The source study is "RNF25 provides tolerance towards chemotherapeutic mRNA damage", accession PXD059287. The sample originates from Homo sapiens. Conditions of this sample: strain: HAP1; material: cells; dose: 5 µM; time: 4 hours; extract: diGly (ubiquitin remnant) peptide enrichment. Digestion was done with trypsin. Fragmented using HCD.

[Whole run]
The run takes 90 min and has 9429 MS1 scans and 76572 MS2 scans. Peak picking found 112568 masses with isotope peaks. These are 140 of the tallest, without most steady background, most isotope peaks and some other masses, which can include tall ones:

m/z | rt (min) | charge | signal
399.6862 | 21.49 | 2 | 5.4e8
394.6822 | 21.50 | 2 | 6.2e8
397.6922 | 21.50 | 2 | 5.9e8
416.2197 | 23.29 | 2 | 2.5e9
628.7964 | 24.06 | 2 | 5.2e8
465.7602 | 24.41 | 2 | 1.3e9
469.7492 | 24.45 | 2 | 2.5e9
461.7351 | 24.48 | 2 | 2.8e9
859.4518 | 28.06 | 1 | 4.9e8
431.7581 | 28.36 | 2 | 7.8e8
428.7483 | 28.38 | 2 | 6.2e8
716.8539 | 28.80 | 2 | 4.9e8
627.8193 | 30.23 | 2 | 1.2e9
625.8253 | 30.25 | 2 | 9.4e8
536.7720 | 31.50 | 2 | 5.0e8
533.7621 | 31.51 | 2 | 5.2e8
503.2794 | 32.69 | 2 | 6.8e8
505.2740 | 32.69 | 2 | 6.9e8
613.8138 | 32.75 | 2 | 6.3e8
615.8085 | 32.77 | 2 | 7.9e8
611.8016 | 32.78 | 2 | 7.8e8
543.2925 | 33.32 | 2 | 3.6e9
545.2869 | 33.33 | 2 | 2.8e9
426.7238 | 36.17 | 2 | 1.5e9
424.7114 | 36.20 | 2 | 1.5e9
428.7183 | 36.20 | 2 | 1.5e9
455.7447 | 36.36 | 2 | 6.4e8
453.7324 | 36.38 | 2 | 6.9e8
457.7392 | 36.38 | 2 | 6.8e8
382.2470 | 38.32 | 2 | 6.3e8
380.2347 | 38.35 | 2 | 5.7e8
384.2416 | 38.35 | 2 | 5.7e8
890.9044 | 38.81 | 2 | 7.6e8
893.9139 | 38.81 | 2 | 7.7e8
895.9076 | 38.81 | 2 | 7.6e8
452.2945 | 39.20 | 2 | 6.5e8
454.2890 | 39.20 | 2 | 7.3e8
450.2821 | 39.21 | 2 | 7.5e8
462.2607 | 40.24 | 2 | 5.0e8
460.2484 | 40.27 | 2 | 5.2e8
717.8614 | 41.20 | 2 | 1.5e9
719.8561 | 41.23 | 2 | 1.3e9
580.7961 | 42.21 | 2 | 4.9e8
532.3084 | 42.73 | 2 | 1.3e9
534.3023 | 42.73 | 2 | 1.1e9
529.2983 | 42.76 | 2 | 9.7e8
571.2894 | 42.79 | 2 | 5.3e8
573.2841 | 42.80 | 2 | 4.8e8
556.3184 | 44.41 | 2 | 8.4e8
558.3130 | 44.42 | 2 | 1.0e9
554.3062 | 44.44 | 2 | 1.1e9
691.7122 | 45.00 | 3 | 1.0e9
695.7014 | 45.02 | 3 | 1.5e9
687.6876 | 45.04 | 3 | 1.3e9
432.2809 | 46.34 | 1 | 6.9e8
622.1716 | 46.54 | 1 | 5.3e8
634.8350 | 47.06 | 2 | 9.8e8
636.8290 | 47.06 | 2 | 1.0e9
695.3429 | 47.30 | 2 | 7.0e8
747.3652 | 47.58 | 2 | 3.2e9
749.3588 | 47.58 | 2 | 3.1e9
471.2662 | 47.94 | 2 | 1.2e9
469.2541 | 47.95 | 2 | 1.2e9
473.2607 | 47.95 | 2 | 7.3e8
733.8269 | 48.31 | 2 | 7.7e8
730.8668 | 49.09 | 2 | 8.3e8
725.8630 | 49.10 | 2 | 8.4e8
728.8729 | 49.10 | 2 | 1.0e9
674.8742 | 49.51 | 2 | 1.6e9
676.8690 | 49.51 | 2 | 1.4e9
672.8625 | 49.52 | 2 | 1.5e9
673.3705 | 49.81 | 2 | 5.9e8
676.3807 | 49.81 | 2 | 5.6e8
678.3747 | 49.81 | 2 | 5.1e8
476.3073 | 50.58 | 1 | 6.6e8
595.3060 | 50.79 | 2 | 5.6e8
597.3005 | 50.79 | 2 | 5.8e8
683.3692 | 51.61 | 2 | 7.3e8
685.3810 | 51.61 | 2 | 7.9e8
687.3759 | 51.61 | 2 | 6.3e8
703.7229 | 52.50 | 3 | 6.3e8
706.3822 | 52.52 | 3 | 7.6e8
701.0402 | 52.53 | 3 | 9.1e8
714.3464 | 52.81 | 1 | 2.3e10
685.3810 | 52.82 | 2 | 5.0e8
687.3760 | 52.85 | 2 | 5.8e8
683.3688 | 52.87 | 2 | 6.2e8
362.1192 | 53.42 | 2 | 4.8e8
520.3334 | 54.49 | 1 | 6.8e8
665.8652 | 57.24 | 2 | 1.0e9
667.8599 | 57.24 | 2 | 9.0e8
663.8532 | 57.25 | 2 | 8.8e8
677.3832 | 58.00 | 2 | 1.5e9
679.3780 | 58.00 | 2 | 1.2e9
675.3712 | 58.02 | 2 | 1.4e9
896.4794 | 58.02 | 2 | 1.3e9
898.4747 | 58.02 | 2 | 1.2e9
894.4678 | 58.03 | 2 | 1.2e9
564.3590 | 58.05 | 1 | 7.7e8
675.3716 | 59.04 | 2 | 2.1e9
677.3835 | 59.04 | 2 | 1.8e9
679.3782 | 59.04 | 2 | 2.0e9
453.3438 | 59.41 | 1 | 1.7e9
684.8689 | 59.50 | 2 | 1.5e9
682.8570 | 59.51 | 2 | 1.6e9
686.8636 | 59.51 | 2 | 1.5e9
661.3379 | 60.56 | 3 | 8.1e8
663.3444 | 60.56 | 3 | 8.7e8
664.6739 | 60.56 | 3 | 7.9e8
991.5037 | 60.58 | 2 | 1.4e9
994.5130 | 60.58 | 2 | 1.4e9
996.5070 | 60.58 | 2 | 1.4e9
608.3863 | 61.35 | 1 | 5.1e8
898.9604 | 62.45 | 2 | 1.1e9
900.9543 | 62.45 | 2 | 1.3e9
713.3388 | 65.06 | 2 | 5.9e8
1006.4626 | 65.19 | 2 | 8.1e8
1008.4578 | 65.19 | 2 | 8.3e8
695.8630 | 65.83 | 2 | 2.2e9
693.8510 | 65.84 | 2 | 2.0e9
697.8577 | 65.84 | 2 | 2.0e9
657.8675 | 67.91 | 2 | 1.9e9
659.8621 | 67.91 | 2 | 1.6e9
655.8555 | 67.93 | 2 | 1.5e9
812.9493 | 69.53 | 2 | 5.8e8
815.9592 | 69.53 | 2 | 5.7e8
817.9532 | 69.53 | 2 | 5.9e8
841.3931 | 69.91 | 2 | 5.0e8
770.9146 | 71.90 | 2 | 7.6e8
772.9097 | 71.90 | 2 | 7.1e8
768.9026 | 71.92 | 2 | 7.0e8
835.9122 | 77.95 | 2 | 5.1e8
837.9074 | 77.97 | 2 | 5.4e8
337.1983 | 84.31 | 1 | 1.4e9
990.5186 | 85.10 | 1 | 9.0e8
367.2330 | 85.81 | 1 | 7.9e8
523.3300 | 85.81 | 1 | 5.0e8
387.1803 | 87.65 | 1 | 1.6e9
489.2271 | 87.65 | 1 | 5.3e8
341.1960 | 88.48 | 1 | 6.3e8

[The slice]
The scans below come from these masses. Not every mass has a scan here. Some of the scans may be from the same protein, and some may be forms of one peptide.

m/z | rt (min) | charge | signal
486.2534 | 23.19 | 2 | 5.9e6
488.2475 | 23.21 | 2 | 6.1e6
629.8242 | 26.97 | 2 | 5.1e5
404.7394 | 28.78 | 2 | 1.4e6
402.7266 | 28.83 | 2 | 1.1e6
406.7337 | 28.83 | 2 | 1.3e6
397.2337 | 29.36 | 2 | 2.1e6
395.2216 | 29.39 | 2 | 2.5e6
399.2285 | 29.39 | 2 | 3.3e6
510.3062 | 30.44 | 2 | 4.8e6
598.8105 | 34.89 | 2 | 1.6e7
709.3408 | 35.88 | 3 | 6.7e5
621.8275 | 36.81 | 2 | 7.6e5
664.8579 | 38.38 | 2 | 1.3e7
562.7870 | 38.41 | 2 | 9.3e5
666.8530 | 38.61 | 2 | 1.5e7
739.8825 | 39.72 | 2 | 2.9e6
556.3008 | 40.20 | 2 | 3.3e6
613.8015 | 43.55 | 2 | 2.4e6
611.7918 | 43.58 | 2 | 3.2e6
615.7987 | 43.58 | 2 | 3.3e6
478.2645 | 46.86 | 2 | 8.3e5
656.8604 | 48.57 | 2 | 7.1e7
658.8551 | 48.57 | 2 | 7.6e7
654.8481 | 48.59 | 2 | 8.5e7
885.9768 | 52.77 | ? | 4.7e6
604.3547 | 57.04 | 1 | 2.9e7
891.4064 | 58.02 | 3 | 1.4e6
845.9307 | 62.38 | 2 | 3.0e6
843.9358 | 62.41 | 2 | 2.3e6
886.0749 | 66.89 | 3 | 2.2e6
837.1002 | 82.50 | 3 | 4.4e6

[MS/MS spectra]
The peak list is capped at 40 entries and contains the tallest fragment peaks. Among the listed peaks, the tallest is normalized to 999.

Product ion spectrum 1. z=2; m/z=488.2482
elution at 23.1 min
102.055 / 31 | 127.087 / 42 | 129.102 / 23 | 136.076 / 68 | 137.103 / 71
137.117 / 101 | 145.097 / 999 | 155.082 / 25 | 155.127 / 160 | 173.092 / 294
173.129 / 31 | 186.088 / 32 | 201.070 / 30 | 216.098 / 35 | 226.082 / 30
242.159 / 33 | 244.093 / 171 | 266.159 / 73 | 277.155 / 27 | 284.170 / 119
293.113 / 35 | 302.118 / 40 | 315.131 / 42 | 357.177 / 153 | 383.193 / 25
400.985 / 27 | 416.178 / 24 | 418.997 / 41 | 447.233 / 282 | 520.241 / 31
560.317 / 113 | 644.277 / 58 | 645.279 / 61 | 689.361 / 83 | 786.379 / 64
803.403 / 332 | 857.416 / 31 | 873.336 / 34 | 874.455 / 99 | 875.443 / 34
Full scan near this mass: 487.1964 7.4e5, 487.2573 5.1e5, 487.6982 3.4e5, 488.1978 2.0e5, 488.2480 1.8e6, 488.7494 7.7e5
Top hit: TANEIYEK(+8.01)
Assignment confidence: 99%
Fragment matches:
102.06: E immonium
136.08: Y immonium
137.12: y1-H2O
145.10: a2
155.08: b2-H2O
155.13: y1
173.09: b2
186.09: int AN
216.10: int NE-CO
226.08: int NE-H2O
244.09: int NE
266.16: y2-H2O
277.16: int IY
284.17: y2
293.11: int YE
315.13: int ANE
357.18: int NEI
416.18: b4
447.23: y3
520.24: int NEIY
560.32: y4
689.36: y5
786.38: y6-NH3
803.40: y6
857.42: y7-NH3

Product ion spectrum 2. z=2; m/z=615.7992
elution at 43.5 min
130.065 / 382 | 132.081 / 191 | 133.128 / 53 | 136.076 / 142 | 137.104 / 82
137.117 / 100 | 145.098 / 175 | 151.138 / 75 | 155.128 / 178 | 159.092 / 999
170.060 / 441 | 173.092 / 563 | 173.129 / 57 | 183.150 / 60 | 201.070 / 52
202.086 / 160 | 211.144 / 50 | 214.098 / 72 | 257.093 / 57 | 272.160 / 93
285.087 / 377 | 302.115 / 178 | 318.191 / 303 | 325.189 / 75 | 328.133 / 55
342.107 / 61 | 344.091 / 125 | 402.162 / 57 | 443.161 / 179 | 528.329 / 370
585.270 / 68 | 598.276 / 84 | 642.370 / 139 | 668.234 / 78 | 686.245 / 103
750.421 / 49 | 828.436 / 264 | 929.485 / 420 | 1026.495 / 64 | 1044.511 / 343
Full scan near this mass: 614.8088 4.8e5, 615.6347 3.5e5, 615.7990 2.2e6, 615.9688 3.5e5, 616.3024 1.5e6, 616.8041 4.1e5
Top hit: WDTGENPIYK(+8.01)
Assignment confidence: 99%
Fragment matches:
136.08: Y immonium
137.12: y1-H2O
155.13: y1
159.09: W immonium
183.15: int PI-CO
211.14: int PI
302.12: b2
318.19: y2
325.19: int NPI
402.16: int TGEN
528.33: y4
642.37: y5
686.25: b6-NH3
828.44: y7
929.49: y8
1026.50: y9-H2O
1044.51: y9

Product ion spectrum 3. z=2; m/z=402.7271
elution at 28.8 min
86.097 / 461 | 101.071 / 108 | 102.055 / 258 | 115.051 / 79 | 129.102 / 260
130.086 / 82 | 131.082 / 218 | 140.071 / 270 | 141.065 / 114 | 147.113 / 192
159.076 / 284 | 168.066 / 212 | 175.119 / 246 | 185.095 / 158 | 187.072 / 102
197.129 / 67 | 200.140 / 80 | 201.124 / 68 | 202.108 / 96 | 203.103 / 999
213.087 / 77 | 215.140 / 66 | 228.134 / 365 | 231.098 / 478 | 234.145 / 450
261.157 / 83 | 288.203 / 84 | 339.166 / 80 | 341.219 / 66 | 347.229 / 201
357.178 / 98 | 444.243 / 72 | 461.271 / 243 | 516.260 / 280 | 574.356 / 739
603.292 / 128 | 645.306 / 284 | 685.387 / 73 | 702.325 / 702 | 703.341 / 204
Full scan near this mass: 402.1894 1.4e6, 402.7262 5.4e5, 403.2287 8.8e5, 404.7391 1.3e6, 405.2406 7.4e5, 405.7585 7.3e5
Top hit: TELNLSK
Assignment confidence: 98%
Fragment matches:
86.10: L/I immonium
102.06: E immonium
129.10: y1-H2O
130.09: y1-NH3
147.11: y1
200.14: int LN-CO
201.12: int LS
203.10: a2
213.09: b2-H2O
228.13: int LN
231.10: b2
234.15: y2
339.17: int ELN-H2O
341.22: int LNL
347.23: y3
357.18: int ELN
444.24: y4-NH3
461.27: y4
574.36: y5
685.39: y6-H2O

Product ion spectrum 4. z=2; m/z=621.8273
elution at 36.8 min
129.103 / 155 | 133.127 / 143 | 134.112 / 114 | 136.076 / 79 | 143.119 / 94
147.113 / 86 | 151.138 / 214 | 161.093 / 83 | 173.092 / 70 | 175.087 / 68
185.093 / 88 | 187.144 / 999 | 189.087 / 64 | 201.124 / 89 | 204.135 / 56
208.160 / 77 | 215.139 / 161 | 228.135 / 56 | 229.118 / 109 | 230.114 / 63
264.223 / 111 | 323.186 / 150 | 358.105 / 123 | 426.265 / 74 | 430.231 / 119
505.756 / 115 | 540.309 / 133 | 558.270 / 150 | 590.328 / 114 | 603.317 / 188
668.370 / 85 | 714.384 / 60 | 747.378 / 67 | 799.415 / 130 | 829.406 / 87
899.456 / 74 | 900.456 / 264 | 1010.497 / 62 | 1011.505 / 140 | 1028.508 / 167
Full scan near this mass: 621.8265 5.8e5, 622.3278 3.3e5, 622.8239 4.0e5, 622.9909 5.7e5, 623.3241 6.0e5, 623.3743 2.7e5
Top hit: TLQTMQNFQK(+4.03)
Assignment confidence: 99%
Fragment matches:
133.13: y1-H2O
134.11: y1-NH3
151.14: y1
187.14: a2
215.14: b2
230.11: int QT
426.27: y3
505.76: y8-H2O 2+
540.31: y4
668.37: y5
799.42: y6
900.46: y7
1010.50: y8-H2O
1028.51: y8

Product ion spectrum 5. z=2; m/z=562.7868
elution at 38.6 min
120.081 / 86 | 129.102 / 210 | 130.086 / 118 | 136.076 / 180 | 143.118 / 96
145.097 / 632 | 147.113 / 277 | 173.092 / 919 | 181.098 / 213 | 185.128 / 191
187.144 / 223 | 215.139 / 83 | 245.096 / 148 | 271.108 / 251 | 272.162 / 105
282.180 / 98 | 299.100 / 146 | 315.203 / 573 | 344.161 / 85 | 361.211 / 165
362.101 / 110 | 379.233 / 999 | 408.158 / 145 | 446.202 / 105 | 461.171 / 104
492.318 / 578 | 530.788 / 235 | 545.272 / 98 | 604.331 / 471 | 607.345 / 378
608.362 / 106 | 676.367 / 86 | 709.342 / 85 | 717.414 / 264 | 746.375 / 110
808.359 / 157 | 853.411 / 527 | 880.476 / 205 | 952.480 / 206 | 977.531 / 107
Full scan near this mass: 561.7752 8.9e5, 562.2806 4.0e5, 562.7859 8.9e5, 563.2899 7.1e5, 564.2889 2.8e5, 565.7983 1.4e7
Top hit: M(+15.99)PYISTTPAK
Assignment confidence: 99%
Fragment matches:
129.10: y1-H2O
130.09: y1-NH3
136.08: Y immonium
147.11: y1
181.10: b2-CH4SO
245.10: b2
315.20: y3
344.16: b3-CH4SO
408.16: b3
530.79: prec-CH4SO 2+
604.33: y6
717.41: y7
746.38: b7-CH4SO
880.48: y8
977.53: y9

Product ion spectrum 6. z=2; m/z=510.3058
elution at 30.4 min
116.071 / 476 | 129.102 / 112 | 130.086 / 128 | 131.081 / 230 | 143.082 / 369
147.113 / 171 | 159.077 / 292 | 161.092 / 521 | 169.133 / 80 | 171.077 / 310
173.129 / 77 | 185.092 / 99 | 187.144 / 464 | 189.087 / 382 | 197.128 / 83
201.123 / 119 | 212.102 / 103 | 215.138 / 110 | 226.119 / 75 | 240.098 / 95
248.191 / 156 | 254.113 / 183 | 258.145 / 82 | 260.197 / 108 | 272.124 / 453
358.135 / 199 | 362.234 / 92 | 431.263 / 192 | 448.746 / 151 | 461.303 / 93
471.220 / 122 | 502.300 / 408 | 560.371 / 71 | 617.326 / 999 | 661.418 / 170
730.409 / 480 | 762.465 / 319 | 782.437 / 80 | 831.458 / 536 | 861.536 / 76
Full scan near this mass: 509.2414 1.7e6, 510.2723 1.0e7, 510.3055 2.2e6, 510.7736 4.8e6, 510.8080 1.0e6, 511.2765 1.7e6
Top hit: SAVTTVVNPK(+4.03)
Assignment confidence: 99%
Fragment matches:
131.08: a2
159.08: b2
248.19: y2
258.15: b3
362.23: y3
461.30: y4
560.37: y5
661.42: y6
762.47: y7
861.54: y8

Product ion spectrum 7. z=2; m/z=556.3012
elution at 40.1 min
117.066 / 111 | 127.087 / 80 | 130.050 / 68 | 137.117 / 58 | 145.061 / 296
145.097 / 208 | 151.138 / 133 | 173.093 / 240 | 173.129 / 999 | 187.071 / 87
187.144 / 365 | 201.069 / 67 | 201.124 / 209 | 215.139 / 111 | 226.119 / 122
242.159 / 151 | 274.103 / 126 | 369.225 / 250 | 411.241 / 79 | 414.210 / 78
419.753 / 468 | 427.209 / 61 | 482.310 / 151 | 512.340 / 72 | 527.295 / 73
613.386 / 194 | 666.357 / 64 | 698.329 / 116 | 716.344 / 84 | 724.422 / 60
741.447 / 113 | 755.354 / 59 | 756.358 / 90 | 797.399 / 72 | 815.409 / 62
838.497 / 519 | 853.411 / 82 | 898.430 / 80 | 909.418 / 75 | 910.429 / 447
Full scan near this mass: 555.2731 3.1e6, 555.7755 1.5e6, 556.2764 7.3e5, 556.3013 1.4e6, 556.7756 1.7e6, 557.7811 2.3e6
Top hit: SGEPQTFTLK(+4.03)
Assignment confidence: 99%
Fragment matches:
117.07: a2
145.06: b2
151.14: y1
274.10: b3
411.24: y7-NH3 2+
419.75: y7 2+
512.34: y4
613.39: y5
724.42: y6-NH3
741.45: y6
838.50: y7

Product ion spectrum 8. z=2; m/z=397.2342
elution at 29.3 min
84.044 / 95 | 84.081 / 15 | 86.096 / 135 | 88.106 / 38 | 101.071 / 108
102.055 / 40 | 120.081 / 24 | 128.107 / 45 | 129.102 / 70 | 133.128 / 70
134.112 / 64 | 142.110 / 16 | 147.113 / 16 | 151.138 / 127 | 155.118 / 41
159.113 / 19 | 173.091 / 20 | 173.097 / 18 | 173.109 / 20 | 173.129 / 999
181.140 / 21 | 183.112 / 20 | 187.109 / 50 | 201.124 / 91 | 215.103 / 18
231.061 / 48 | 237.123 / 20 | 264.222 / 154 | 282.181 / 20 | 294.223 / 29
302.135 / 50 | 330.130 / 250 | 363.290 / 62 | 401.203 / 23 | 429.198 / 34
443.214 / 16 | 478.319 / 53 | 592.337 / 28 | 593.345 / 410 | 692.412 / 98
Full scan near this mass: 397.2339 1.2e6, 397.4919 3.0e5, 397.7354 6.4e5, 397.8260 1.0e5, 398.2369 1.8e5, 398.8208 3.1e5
Top hit: TVDDVIK(+4.03)
Assignment confidence: 99%
Fragment matches:
86.10: L/I immonium
133.13: y1-H2O
134.11: y1-NH3
151.14: y1
173.13: a2
183.11: b2-H2O
187.11: int VD-CO
201.12: b2
215.10: int VD
231.06: int DD
264.22: y2
330.13: int VDD
363.29: y3
429.20: int VDDV
443.21: int DDVI
478.32: y4
593.35: y5
692.41: y6

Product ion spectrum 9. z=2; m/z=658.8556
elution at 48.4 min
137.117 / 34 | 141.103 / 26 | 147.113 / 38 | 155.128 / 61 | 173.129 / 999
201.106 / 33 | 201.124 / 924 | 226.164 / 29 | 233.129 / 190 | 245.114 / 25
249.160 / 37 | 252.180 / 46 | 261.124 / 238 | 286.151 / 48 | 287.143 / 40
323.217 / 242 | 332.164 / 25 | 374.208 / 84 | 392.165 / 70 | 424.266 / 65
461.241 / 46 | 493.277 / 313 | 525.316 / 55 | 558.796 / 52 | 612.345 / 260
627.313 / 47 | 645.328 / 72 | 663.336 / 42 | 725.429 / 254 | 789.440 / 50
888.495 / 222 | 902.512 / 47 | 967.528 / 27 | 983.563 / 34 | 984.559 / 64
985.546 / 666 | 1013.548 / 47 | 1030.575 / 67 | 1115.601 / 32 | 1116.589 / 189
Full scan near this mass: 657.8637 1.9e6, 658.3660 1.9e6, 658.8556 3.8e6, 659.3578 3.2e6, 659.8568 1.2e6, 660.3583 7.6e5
Top hit: TVMPYISTTPAK(+8.01)
Assignment confidence: 99%
Fragment matches:
137.12: y1-H2O
155.13: y1
173.13: a2
201.12: b2
226.16: y2
233.13: int PY-CO
261.12: int PY
323.22: y3
332.16: b3
374.21: int PYI
392.17: int MPY
424.27: y4
461.24: int PYIS
493.28: y9 2+
525.32: y5
558.80: y10 2+
612.35: y6
663.34: int PYISTT
725.43: y7
888.50: y8
967.53: y9-H2O
985.55: y9
1116.59: y10

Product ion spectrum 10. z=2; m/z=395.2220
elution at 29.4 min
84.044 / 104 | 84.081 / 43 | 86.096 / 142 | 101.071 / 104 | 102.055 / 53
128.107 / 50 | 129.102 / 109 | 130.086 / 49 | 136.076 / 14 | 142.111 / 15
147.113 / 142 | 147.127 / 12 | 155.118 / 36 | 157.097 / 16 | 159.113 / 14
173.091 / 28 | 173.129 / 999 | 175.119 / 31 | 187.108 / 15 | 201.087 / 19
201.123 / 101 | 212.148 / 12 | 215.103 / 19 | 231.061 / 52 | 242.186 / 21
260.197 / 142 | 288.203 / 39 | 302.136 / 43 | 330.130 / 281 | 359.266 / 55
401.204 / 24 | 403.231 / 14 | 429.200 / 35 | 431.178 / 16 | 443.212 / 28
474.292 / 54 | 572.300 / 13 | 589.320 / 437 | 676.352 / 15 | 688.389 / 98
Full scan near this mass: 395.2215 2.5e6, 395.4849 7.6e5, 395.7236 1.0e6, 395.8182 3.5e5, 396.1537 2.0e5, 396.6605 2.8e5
Against scan 8, this peptide measures about 4.02 Da lighter. Shared peaks include scan 8's b2. Shifted by that mass: scan 8's y1 to 147.11, y2 to 260.20, y3 to 359.27, y4 to 474.29, y5 to 589.32.
Top hit: TVDDVIK
Assignment confidence: 99%
Fragment matches:
84.08: K-NH3 immonium
86.10: L/I immonium
129.10: y1-H2O
130.09: y1-NH3
147.11: y1
173.13: a2
187.11: int VD-CO
201.12: b2
215.10: int VD
231.06: int DD
242.19: y2-H2O
260.20: y2
330.13: int VDD
359.27: y3
429.20: int VDDV
431.18: b4
443.21: int DDVI
474.29: y4
589.32: y5
688.39: y6

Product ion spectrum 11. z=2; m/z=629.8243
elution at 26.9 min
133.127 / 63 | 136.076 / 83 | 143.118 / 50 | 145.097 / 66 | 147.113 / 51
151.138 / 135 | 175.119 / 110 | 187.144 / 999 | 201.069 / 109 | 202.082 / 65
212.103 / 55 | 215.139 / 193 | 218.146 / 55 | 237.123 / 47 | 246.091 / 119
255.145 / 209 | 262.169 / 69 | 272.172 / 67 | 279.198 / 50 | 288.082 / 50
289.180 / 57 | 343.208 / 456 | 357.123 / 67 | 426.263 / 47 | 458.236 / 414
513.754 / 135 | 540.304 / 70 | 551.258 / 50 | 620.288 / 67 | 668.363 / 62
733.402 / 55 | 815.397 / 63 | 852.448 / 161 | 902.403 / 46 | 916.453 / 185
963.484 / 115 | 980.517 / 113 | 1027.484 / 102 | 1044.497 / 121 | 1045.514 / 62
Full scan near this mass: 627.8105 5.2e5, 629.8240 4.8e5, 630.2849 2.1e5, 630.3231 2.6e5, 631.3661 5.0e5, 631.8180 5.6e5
Relative to scan 4, this peptide measures about 15.99 Da heavier. Recurring here: that scan's b2, y1, y3, y4 and y5. Shifted by that mass: scan 4's y6 to 815.40, y7 to 916.45, y8 to 1044.50.
Top hit: TLQTM(+15.99)QNFQK(+4.03)
Assignment confidence: 99%
Fragment matches:
133.13: y1-H2O
151.14: y1
187.14: a2
215.14: b2
262.17: y2-NH3
279.20: y2
426.26: y3
513.75: y8-H2O 2+
540.30: y4
668.36: y5
815.40: y6
852.45: y7-CH4SO
916.45: y7
1027.48: y8-NH3
1044.50: y8

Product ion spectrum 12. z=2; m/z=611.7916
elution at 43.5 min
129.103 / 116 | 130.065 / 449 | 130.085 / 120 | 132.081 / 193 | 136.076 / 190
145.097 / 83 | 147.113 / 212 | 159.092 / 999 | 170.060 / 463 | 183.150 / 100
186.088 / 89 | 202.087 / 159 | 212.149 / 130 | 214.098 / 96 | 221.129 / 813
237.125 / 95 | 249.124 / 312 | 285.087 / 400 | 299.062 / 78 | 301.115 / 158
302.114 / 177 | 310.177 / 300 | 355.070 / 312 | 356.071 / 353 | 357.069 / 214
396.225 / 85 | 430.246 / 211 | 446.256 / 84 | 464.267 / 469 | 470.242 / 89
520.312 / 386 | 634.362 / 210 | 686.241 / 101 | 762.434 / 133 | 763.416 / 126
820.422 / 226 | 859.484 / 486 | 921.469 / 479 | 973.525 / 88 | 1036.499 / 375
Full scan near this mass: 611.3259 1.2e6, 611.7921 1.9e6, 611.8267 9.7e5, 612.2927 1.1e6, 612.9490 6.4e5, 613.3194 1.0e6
Against scan 2, the neutral mass is about 8.02 Da lighter. Shared peaks include that scan's b2. Moved by the same mass: scan 2's y1 to 147.11, y2 to 310.18, y4 to 520.31, y5 to 634.36, y7 to 820.42.
Top hit: WDTGENPIYK
Assignment confidence: 99%
Fragment matches:
129.10: y1-H2O
130.09: y1-NH3
136.08: Y immonium
147.11: y1
159.09: W immonium
301.12: int GEN
302.11: b2
310.18: y2
520.31: y4
634.36: y5
686.24: b6-NH3
820.42: y7
921.47: y8
1036.50: y9

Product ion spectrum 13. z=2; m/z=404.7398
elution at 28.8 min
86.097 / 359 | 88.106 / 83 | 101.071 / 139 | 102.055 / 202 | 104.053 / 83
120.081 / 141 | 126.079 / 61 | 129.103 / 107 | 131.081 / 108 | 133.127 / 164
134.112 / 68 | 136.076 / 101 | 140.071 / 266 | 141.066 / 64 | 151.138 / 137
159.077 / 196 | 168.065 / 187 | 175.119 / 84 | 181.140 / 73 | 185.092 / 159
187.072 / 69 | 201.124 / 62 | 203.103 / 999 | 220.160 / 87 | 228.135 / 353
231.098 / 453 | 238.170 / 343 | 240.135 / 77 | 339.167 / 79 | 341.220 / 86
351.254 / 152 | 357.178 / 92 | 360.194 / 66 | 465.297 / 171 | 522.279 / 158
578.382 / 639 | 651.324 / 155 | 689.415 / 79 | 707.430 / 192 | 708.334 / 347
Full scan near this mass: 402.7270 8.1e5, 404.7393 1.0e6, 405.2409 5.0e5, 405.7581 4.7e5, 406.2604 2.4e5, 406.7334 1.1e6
Against scan 3, this peptide measures about 4.03 Da heavier. The peaks in common include scan 3's b2. Shifted by that mass: that scan's y1 to 151.14, y2 to 238.17, y3 to 351.25, y4 to 465.30, y5 to 578.38.
Top hit: TELNLSK(+4.03)
Assignment confidence: 99%
Fragment matches:
86.10: L/I immonium
102.06: E immonium
133.13: y1-H2O
134.11: y1-NH3
151.14: y1
201.12: int LS
203.10: a2
220.16: y2-H2O
228.14: int LN
231.10: b2
238.17: y2
339.17: int ELN-H2O
341.22: int LNL
351.25: y3
357.18: int ELN
465.30: y4
578.38: y5
689.42: y6-H2O
707.43: y6

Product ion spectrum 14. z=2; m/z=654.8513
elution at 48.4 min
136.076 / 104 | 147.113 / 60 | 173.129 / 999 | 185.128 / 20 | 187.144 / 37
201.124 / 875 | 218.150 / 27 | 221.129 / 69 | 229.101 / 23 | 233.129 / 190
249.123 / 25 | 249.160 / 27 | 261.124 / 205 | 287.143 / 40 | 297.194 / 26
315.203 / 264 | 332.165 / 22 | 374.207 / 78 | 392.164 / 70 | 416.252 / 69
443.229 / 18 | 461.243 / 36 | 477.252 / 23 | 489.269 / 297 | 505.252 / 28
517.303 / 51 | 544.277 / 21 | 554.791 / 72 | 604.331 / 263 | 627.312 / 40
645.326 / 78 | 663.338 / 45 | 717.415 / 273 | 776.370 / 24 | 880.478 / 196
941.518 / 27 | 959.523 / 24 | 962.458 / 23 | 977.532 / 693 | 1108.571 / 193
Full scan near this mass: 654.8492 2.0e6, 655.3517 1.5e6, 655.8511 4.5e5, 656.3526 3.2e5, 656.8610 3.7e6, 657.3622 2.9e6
Compared with scan 9, the neutral mass is about 8.01 Da lighter. The peaks in common include scan 9's b2 and b3. Shifted by that mass: that scan's y2 to 218.15, y3 to 315.20, y4 to 416.25, y5 to 517.30, y6 to 604.33.
Top hit: TVMPYISTTPAK
Assignment confidence: 99%
Fragment matches:
136.08: Y immonium
147.11: y1
173.13: a2
201.12: b2
218.15: y2
229.10: int MP
233.13: int PY-CO
261.12: int PY
297.19: y3-H2O
315.20: y3
332.17: b3
374.21: int PYI
392.16: int MPY
416.25: y4
461.24: int PYIS
489.27: y9 2+
505.25: int MPYI
517.30: y5
554.79: y10 2+
604.33: y6
663.34: int PYISTT
717.42: y7
880.48: y8
959.52: y9-H2O
977.53: y9
1108.57: y10

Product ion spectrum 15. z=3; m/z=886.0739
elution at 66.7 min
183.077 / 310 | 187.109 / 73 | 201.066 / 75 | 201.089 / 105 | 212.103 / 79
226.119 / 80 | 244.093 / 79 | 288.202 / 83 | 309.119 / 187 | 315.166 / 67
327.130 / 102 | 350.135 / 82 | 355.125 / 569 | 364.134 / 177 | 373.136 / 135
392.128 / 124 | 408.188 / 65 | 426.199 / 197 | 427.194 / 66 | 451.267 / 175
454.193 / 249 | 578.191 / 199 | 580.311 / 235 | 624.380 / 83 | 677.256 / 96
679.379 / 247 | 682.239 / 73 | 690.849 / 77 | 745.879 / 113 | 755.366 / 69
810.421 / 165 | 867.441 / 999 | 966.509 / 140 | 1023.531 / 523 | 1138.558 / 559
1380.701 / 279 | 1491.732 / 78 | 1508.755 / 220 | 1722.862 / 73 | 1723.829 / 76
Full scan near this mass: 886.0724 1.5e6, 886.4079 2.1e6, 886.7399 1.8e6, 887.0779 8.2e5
Top hit: EAGDVC[+125.0477]YADVQK[+114.0429]DGVGMVEYLR
Assignment confidence: 90%
Fragment matches:
183.08: b2-H2O
201.09: b2
244.09: int AGD
288.20: y2
350.14: int YAD
355.13: b4-H2O
364.13: int C[+125.0477]Y-CO
373.14: b4
392.13: int C[+125.0477]Y
451.27: y3
454.19: b5-H2O
578.19: int C[+125.0477]YAD
580.31: y4
679.38: y5
690.85: y11 2+
745.88: y12-H2O 2+
810.42: y6
867.44: y7
966.51: y8
1023.53: y9
1138.56: y10
1380.70: y11
1491.73: y12-NH3
1508.76: y12
1722.86: y14

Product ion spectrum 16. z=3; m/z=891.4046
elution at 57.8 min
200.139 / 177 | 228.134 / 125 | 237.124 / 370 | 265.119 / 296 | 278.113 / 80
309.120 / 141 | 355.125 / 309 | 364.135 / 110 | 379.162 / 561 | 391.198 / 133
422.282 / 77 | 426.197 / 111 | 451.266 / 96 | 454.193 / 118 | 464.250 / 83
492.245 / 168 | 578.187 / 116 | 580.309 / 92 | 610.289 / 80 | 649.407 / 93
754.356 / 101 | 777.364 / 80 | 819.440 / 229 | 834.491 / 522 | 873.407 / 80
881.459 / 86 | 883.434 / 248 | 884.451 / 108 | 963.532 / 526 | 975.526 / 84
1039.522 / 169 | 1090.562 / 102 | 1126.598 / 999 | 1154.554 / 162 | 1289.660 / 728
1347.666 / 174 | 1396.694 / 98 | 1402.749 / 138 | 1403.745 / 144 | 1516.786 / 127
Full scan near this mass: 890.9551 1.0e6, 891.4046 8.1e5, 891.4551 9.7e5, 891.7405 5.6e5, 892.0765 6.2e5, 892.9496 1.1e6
Compared with scan 15, this peptide measures about 15.99 Da heavier. Recurring here: that scan's y3 and y4. Moved by the same mass: scan 15's y7 to 883.43, y9 to 1039.52, y10 to 1154.55, y11 to 1396.69.
Top hit: EAGDVC[+125.0477]YADVQK[+114.0429]DGVGM[+15.9949]VEYLR
Assignment confidence: 90%
Fragment matches:
355.13: b4-H2O
451.27: y3
454.19: b5-H2O
580.31: y4
819.44: y7-CH4SO
883.43: y7
975.53: y9-CH4SO
1039.52: y9
1154.55: y10
1396.69: y11

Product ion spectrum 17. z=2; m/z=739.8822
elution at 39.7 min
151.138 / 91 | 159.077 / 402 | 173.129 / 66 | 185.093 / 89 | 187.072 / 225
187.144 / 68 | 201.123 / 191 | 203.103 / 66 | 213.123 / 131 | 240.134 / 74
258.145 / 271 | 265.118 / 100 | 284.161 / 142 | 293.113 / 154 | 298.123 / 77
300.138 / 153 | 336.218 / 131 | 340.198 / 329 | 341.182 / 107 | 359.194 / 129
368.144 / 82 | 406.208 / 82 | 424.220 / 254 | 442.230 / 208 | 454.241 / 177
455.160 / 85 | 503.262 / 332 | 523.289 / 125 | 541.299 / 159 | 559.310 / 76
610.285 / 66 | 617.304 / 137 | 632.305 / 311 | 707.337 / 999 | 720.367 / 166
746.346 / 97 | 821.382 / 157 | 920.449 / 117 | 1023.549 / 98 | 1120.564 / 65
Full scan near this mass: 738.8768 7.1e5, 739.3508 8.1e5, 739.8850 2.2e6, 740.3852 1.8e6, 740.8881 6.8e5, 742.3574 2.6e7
Against scan 6, the neutral mass is about 459.15 Da heavier. The peaks in common include scan 6's b2 and b3. Shifted by that mass: scan 6's y2 to 707.34 (y5 here), y3 to 821.38 (y6 here), y4 to 920.45 (y7 here), y6 to 1120.56 (y9 here).
Top hit: SAVTTVVNPK(+114.04)YEG
Assignment confidence: 99%
Fragment matches:
159.08: b2
173.13: int VT-CO
185.09: int TT-H2O
187.07: y2-H2O
201.12: int VT
203.10: int TT
240.13: b3-H2O
258.15: b3
265.12: int YE-CO
293.11: int YE
340.20: int PK(+114.04)
341.18: b4-H2O
359.19: b4
368.14: y3
406.21: int K(+114.04)Y
442.23: b5-H2O
454.24: int NPK(+114.04)
503.26: int PK(+114.04)Y
541.30: b6-H2O
559.31: b6
610.29: y4
617.30: int NPK(+114.04)Y
632.31: int PK(+114.04)YE
707.34: y5
821.38: y6
920.45: y7
1120.56: y9

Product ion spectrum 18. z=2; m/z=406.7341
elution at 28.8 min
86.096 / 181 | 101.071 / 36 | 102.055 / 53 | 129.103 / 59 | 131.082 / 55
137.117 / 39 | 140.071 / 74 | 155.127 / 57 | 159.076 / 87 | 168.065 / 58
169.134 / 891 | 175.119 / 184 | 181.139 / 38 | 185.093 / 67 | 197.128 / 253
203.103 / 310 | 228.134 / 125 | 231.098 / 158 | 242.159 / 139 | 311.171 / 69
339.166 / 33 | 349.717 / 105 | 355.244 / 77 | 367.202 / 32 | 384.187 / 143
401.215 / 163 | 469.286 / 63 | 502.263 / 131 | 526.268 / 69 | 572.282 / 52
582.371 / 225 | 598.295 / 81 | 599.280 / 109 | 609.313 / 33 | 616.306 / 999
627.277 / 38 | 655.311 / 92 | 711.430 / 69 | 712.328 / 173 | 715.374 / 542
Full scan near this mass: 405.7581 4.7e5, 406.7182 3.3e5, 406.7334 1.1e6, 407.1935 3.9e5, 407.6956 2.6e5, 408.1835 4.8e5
Against scan 3, this peptide measures about 8.01 Da heavier. Recurring here: that scan's b2. Shifted by that mass: that scan's y1 to 155.13, y2 to 242.16, y3 to 355.24, y4 to 469.29, y5 to 582.37.
Top hit: TELNLSK(+8.01)
Assignment confidence: 90%
Fragment matches:
86.10: L/I immonium
102.06: E immonium
137.12: y1-H2O
155.13: y1
203.10: a2
231.10: b2
242.16: y2
355.24: y3
469.29: y4
582.37: y5

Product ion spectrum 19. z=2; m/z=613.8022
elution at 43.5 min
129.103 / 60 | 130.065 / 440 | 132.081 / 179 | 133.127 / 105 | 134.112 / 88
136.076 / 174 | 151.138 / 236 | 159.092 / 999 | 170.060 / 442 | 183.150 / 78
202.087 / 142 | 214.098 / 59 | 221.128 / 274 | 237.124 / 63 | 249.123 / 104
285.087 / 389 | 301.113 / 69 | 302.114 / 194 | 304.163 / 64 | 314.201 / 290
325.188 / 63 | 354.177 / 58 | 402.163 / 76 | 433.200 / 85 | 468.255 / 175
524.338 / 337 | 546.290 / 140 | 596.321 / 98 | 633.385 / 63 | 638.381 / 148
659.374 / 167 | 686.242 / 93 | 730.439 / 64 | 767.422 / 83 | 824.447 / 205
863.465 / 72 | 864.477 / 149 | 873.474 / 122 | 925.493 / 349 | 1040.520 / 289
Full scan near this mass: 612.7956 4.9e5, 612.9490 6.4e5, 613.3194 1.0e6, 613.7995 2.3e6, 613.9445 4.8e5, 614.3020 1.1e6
Compared with scan 12, this peptide measures about 4.02 Da heavier. Shared peaks include that scan's b2. Moved by the same mass: that scan's y1 to 151.14, y2 to 314.20, y4 to 524.34, y5 to 638.38, y7 to 824.45.
Top hit: WDTGENPIYK(+4.03)
Assignment confidence: 99%
Fragment matches:
133.13: y1-H2O
134.11: y1-NH3
136.08: Y immonium
151.14: y1
159.09: W immonium
301.11: int GEN
302.11: b2
314.20: y2
325.19: int NPI
402.16: int TGEN
524.34: y4
638.38: y5
686.24: b6-NH3
767.42: y6
824.45: y7
925.49: y8
1040.52: y9

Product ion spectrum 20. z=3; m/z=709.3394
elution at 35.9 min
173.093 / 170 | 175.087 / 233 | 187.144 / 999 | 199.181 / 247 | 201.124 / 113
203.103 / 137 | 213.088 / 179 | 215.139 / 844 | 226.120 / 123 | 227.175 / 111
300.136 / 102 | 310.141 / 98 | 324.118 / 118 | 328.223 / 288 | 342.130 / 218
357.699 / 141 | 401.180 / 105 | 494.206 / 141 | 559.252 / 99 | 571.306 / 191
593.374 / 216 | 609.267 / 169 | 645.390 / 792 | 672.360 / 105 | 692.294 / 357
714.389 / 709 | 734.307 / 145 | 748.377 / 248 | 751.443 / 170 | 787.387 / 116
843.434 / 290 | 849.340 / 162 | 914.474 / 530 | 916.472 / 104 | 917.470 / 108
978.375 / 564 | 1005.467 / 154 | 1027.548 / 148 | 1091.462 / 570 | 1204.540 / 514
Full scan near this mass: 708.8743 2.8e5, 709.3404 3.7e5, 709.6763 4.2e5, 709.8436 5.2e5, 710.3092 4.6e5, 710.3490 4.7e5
Top hit: ETEVGDPAGNELAEPEAK(+114.04)R
Assignment confidence: 90%
Fragment matches:
203.10: a2
213.09: b2-H2O
226.12: int PAG
342.13: b3-H2O
357.70: y5 2+
714.39: y5
748.38: y13 2+
843.43: y6
914.47: y7
1027.55: y8

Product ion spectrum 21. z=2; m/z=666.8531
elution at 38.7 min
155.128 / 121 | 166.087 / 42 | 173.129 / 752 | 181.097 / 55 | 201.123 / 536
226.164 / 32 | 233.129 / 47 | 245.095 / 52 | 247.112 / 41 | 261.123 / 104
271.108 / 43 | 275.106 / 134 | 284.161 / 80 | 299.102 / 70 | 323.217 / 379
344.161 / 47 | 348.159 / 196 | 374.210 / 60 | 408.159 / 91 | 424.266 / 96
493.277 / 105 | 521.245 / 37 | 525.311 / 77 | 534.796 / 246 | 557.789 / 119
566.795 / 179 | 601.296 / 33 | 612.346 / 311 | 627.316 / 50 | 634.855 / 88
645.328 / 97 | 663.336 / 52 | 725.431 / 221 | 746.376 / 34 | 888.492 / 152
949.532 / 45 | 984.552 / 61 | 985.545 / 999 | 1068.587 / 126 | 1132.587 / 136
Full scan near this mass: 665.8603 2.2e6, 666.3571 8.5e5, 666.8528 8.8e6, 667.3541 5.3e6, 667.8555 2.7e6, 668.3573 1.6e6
Compared with scan 9, this peptide measures about 16.00 Da heavier. Recurring here: that scan's y3, y4, y5, y6, y7, y8, y9 and y9 2+. Moved by the same mass, divided by the ion's charge: that scan's b3 to 348.16, y10 to 1132.59, y10 2+ to 566.80.
Top hit: TVM(+15.99)PYISTTPAK(+8.01)
Assignment confidence: 99%
Fragment matches:
155.13: y1
173.13: a2
201.12: b2
226.16: y2
233.13: int PY-CO
245.10: int M(+15.99)P
247.11: int VM(+15.99)
261.12: int PY
284.16: b3-CH4SO
323.22: y3
348.16: b3
374.21: int PYI
408.16: int M(+15.99)PY
424.27: y4
493.28: y9 2+
521.25: int M(+15.99)PYI
525.31: y5
534.80: y10-CH4SO 2+
557.79: y10-H2O 2+
566.80: y10 2+
612.35: y6
634.86: prec-CH4SO 2+
663.34: int PYISTT
725.43: y7
888.49: y8
985.55: y9
1068.59: y10-CH4SO
1132.59: y10

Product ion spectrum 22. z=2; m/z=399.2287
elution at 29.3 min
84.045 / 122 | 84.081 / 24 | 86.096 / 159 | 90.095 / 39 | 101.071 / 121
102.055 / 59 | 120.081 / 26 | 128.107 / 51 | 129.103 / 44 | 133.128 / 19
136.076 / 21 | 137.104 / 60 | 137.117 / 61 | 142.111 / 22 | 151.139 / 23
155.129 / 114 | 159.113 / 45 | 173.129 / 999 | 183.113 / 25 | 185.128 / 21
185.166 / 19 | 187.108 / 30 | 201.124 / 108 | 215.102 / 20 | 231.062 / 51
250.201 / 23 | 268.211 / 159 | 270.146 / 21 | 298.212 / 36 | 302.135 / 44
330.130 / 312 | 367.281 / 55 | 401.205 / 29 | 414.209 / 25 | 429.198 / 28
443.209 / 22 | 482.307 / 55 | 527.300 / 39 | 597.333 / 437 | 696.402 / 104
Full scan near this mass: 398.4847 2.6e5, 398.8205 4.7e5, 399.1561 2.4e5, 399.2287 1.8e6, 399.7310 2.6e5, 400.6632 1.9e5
Relative to scan 10, the neutral mass is about 8.01 Da heavier. Recurring here: scan 10's b2. Moved by the same mass: scan 10's y1 to 155.13, y2 to 268.21, y3 to 367.28, y4 to 482.31, y5 to 597.33.
Top hit: TVDDVIK(+8.01)
Assignment confidence: 99%
Fragment matches:
86.10: L/I immonium
137.12: y1-H2O
155.13: y1
173.13: a2
183.11: b2-H2O
187.11: int VD-CO
201.12: b2
215.10: int VD
231.06: int DD
250.20: y2-H2O
268.21: y2
330.13: int VDD
367.28: y3
429.20: int VDDV
482.31: y4
597.33: y5
696.40: y6

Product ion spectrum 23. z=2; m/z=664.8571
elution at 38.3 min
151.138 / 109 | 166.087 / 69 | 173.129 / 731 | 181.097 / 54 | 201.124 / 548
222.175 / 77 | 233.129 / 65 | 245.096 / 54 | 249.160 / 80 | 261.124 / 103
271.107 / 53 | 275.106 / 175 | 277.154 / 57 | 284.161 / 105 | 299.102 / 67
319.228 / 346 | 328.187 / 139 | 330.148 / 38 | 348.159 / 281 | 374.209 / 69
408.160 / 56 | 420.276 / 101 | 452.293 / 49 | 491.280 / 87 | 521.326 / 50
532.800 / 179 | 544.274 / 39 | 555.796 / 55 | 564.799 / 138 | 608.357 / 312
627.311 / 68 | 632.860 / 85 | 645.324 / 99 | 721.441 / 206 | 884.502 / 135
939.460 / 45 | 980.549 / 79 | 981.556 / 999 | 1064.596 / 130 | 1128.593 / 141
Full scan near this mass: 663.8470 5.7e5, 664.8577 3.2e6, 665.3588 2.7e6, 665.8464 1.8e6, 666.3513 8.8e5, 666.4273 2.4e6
Compared with scan 21, this peptide measures about 3.99 Da lighter. Shared peaks include that scan's b2 and b3. Shifted by that mass: that scan's y1 to 151.14, y2 to 222.18, y3 to 319.23, y4 to 420.28, y5 to 521.33.
Top hit: TVM(+15.99)PYISTTPAK(+4.03)
Assignment confidence: 99%
Fragment matches:
151.14: y1
173.13: a2
201.12: b2
222.18: y2
233.13: int PY-CO
245.10: int M(+15.99)P
249.16: int YI-CO
261.12: int PY
277.15: int YI
284.16: b3-CH4SO
319.23: y3
330.15: b3-H2O
348.16: b3
374.21: int PYI
408.16: int M(+15.99)PY
420.28: y4
491.28: y9 2+
521.33: y5
532.80: y10-CH4SO 2+
544.27: b5-CH4SO
555.80: y10-H2O 2+
564.80: y10 2+
608.36: y6
632.86: prec-CH4SO 2+
721.44: y7
884.50: y8
981.56: y9
1064.60: y10-CH4SO
1128.59: y10

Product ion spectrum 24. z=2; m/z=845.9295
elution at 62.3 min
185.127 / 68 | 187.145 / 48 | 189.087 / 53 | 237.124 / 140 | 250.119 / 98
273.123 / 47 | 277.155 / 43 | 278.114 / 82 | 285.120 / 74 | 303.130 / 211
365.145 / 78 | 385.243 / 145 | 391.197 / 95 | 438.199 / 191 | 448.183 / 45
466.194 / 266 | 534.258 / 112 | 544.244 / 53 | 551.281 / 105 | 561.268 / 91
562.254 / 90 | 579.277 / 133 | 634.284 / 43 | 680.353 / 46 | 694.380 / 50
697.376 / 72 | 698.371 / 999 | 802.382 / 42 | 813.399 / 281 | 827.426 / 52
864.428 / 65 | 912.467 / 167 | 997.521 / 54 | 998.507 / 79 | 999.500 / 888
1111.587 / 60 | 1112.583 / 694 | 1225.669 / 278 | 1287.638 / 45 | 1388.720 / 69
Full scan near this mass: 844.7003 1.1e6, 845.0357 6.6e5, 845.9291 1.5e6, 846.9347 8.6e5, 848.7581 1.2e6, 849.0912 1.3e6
Top hit: TSNYLISVDPTDLSR(+10.01)
Assignment confidence: 99%
Fragment matches:
185.13: y1
189.09: b2
250.12: int NY-CO
277.16: int YL
278.11: int NY
285.12: b3-H2O
303.13: b3
365.15: int SNY
385.24: y3
391.20: int NYL
438.20: a4
448.18: b4-H2O
466.19: b4
551.28: a5
561.27: b5-H2O
562.25: b5-NH3
579.28: b5
698.37: y6
813.40: y7
912.47: y8
999.50: y9
1112.58: y10
1225.67: y11
1388.72: y12

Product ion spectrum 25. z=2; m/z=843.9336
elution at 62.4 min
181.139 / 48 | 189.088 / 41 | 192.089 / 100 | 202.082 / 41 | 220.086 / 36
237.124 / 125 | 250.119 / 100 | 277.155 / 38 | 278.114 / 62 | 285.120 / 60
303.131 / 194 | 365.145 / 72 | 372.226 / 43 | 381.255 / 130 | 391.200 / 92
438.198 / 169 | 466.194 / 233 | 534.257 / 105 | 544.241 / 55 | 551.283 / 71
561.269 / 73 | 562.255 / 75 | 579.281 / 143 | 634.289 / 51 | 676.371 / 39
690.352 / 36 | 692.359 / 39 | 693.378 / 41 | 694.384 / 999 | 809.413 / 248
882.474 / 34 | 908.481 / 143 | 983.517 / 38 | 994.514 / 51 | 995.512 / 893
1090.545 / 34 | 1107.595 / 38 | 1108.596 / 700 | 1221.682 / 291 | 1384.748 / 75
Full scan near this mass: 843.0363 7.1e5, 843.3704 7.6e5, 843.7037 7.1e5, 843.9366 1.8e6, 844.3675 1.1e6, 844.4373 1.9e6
Compared with scan 24, the neutral mass is about 3.99 Da lighter. The peaks in common include scan 24's b2, b3, b4 and b5. Moved by the same mass: that scan's y1 to 181.14, y3 to 381.26, y6 to 694.38, y7 to 809.41, y8 to 908.48.
Top hit: TSNYLISVDPTDLSR(+6.02)
Assignment confidence: 99%
Fragment matches:
181.14: y1
189.09: b2
202.08: int SN
250.12: int NY-CO
277.16: int YL
278.11: int NY
285.12: b3-H2O
303.13: b3
365.15: int SNY
381.26: y3
391.20: int NYL
438.20: a4
466.19: b4
551.28: a5
561.27: b5-H2O
562.26: b5-NH3
579.28: b5
676.37: y6-H2O
692.36: b6
694.38: y6
809.41: y7
908.48: y8
995.51: y9
1090.55: b10
1108.60: y10
1221.68: y11
1384.75: y12

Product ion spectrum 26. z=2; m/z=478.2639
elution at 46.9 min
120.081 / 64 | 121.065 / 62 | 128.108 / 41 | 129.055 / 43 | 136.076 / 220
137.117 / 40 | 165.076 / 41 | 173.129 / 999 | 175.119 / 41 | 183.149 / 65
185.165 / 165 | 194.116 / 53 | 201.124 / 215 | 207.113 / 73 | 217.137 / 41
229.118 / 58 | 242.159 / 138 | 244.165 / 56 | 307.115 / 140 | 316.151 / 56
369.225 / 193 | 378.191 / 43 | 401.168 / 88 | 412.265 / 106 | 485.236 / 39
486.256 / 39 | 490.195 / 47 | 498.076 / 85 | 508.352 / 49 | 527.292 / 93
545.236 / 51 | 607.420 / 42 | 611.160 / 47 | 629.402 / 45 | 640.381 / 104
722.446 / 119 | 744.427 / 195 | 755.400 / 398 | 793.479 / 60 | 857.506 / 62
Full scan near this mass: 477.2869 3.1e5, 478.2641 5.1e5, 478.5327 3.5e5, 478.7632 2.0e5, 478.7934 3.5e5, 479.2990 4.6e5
Top hit: SLDLDGLSK(+8.01)
Assignment confidence: 99%
Fragment matches:
137.12: y1-H2O
173.13: a2
201.12: b2
229.12: int LD
242.16: y2
316.15: b3
401.17: int DLDG
412.27: y4
527.29: y5
640.38: y6
755.40: y7

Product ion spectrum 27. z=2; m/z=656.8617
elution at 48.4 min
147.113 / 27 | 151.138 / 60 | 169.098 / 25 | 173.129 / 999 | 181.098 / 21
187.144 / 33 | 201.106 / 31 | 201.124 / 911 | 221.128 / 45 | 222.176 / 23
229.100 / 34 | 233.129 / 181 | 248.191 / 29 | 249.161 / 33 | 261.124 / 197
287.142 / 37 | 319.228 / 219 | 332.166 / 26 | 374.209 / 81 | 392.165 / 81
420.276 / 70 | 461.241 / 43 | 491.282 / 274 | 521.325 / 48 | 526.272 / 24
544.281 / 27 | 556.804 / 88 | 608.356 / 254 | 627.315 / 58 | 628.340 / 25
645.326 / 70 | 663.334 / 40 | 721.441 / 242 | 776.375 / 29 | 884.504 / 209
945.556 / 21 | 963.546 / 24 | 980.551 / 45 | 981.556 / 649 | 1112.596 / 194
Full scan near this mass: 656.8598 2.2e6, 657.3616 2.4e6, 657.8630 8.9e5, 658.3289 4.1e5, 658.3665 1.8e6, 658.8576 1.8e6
Relative to scan 14, this peptide measures about 4.02 Da heavier. Shared peaks include scan 14's b2 and b3. Moved by the same mass: that scan's y1 to 151.14, y2 to 222.18, y3 to 319.23, y4 to 420.28, y5 to 521.33.
Top hit: TVMPYISTTPAK(+4.03)
Assignment confidence: 99%
Fragment matches:
151.14: y1
169.10: int PA
173.13: a2
201.11: int MP-CO
201.12: b2
222.18: y2
229.10: int MP
233.13: int PY-CO
261.12: int PY
319.23: y3
332.17: b3
374.21: int PYI
392.17: int MPY
420.28: y4
461.24: int PYIS
491.28: y9 2+
521.33: y5
556.80: y10 2+
608.36: y6
663.33: int PYISTT
721.44: y7
884.50: y8
963.55: y9-H2O
981.56: y9
1112.60: y10

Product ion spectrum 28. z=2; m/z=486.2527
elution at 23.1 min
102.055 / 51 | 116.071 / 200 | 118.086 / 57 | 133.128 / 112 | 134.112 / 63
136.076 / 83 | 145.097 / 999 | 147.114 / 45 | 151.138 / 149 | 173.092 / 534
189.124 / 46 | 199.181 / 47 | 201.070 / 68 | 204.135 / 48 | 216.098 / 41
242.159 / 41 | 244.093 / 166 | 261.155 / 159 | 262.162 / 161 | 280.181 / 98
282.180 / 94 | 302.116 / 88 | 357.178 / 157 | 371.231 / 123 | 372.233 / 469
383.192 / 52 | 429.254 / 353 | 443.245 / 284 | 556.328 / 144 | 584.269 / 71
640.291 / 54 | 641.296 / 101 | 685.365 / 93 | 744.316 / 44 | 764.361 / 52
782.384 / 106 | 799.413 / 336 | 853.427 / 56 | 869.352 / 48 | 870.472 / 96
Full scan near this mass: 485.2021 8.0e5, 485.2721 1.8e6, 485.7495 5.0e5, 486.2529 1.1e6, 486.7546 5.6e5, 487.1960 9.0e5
Relative to scan 1, this peptide measures about 3.99 Da lighter. Shared peaks include that scan's b2. Shifted by that mass: that scan's y1 to 151.14, y2 to 280.18, y3 to 443.25, y4 to 556.33, y5 to 685.37.
Top hit: TANEIYEK(+4.03)
Assignment confidence: 99%
Fragment matches:
102.06: E immonium
133.13: y1-H2O
134.11: y1-NH3
136.08: Y immonium
145.10: a2
151.14: y1
173.09: b2
216.10: int NE-CO
244.09: int NE
280.18: y2
357.18: int NEI
443.25: y3
556.33: y4
685.37: y5
782.38: y6-NH3
799.41: y6
853.43: y7-NH3

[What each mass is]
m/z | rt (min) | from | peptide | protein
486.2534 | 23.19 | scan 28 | TANEIYEK(+4.03) | OBI1
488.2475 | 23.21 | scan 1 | TANEIYEK(+8.01) | OBI1
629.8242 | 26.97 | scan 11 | TLQTM(+15.99)QNFQK(+4.03) | CHMP2B
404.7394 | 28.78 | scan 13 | TELNLSK(+4.03) | OBI1
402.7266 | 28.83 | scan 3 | TELNLSK | OBI1
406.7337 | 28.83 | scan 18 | TELNLSK(+8.01) | OBI1
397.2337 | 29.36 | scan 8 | TVDDVIK(+4.03) | CHMP2B
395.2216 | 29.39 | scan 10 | TVDDVIK | CHMP2B
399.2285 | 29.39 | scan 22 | TVDDVIK(+8.01) | CHMP2B
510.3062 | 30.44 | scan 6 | SAVTTVVNPK(+4.03) | ITGB1
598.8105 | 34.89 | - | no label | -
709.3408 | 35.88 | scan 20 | ETEVGDPAGNELAEPEAK(+114.04)R | DUS3L
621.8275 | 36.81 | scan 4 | TLQTMQNFQK(+4.03) | CHMP2B
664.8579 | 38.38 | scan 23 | TVM(+15.99)PYISTTPAK(+4.03) | ITGB1
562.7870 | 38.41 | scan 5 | M(+15.99)PYISTTPAK | ITGB1
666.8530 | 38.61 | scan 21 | TVM(+15.99)PYISTTPAK(+8.01) | ITGB1
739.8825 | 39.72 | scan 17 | SAVTTVVNPK(+114.04)YEG | ITGB1
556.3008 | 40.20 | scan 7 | SGEPQTFTLK(+4.03) | ITGB1
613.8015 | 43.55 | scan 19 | WDTGENPIYK(+4.03) | ITGB1
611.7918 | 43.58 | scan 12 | WDTGENPIYK | ITGB1
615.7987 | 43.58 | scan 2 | WDTGENPIYK(+8.01) | ITGB1
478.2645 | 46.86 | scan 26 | SLDLDGLSK(+8.01) | OBI1
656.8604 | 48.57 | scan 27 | TVMPYISTTPAK(+4.03) | ITGB1
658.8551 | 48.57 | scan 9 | TVMPYISTTPAK(+8.01) | ITGB1
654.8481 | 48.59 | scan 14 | TVMPYISTTPAK | ITGB1
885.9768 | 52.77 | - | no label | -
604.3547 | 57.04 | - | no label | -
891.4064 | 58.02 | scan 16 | EAGDVC[+125.0477]YADVQK[+114.0429]DGVGM[+15.9949]VEYLR | SRSF9
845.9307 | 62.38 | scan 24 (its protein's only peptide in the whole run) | TSNYLISVDPTDLSR(+10.01) | TUB (rests on one peptide)
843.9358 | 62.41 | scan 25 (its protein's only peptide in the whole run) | TSNYLISVDPTDLSR(+6.02) | TUB (rests on one peptide)
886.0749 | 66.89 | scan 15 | EAGDVC[+125.0477]YADVQK[+114.0429]DGVGMVEYLR | SRSF9
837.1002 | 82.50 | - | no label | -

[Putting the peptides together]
- Scans 1, 3, 13, 18, 26 and 28: 3 peptides of ORC ubiquitin ligase 1 (OBI1, Q5W0B1). These scans cover residues 166-173, 561-569 and 587-593 of its 726 residues.
- Scans 2, 5, 6, 7, 9, 12, 14, 17, 19, 21, 23 and 27: 6 peptides of Integrin beta-1 (ITGB1, P05556). These scans cover residues 125-134, 191-202 and 775-797 of its 798 residues.
- Scans 4, 8, 10, 11 and 22: 2 peptides of Charged multivesicular body protein 2b (CHMP2B, Q9UQN3). These scans cover residues 9-15 and 121-130 of its 213 residues.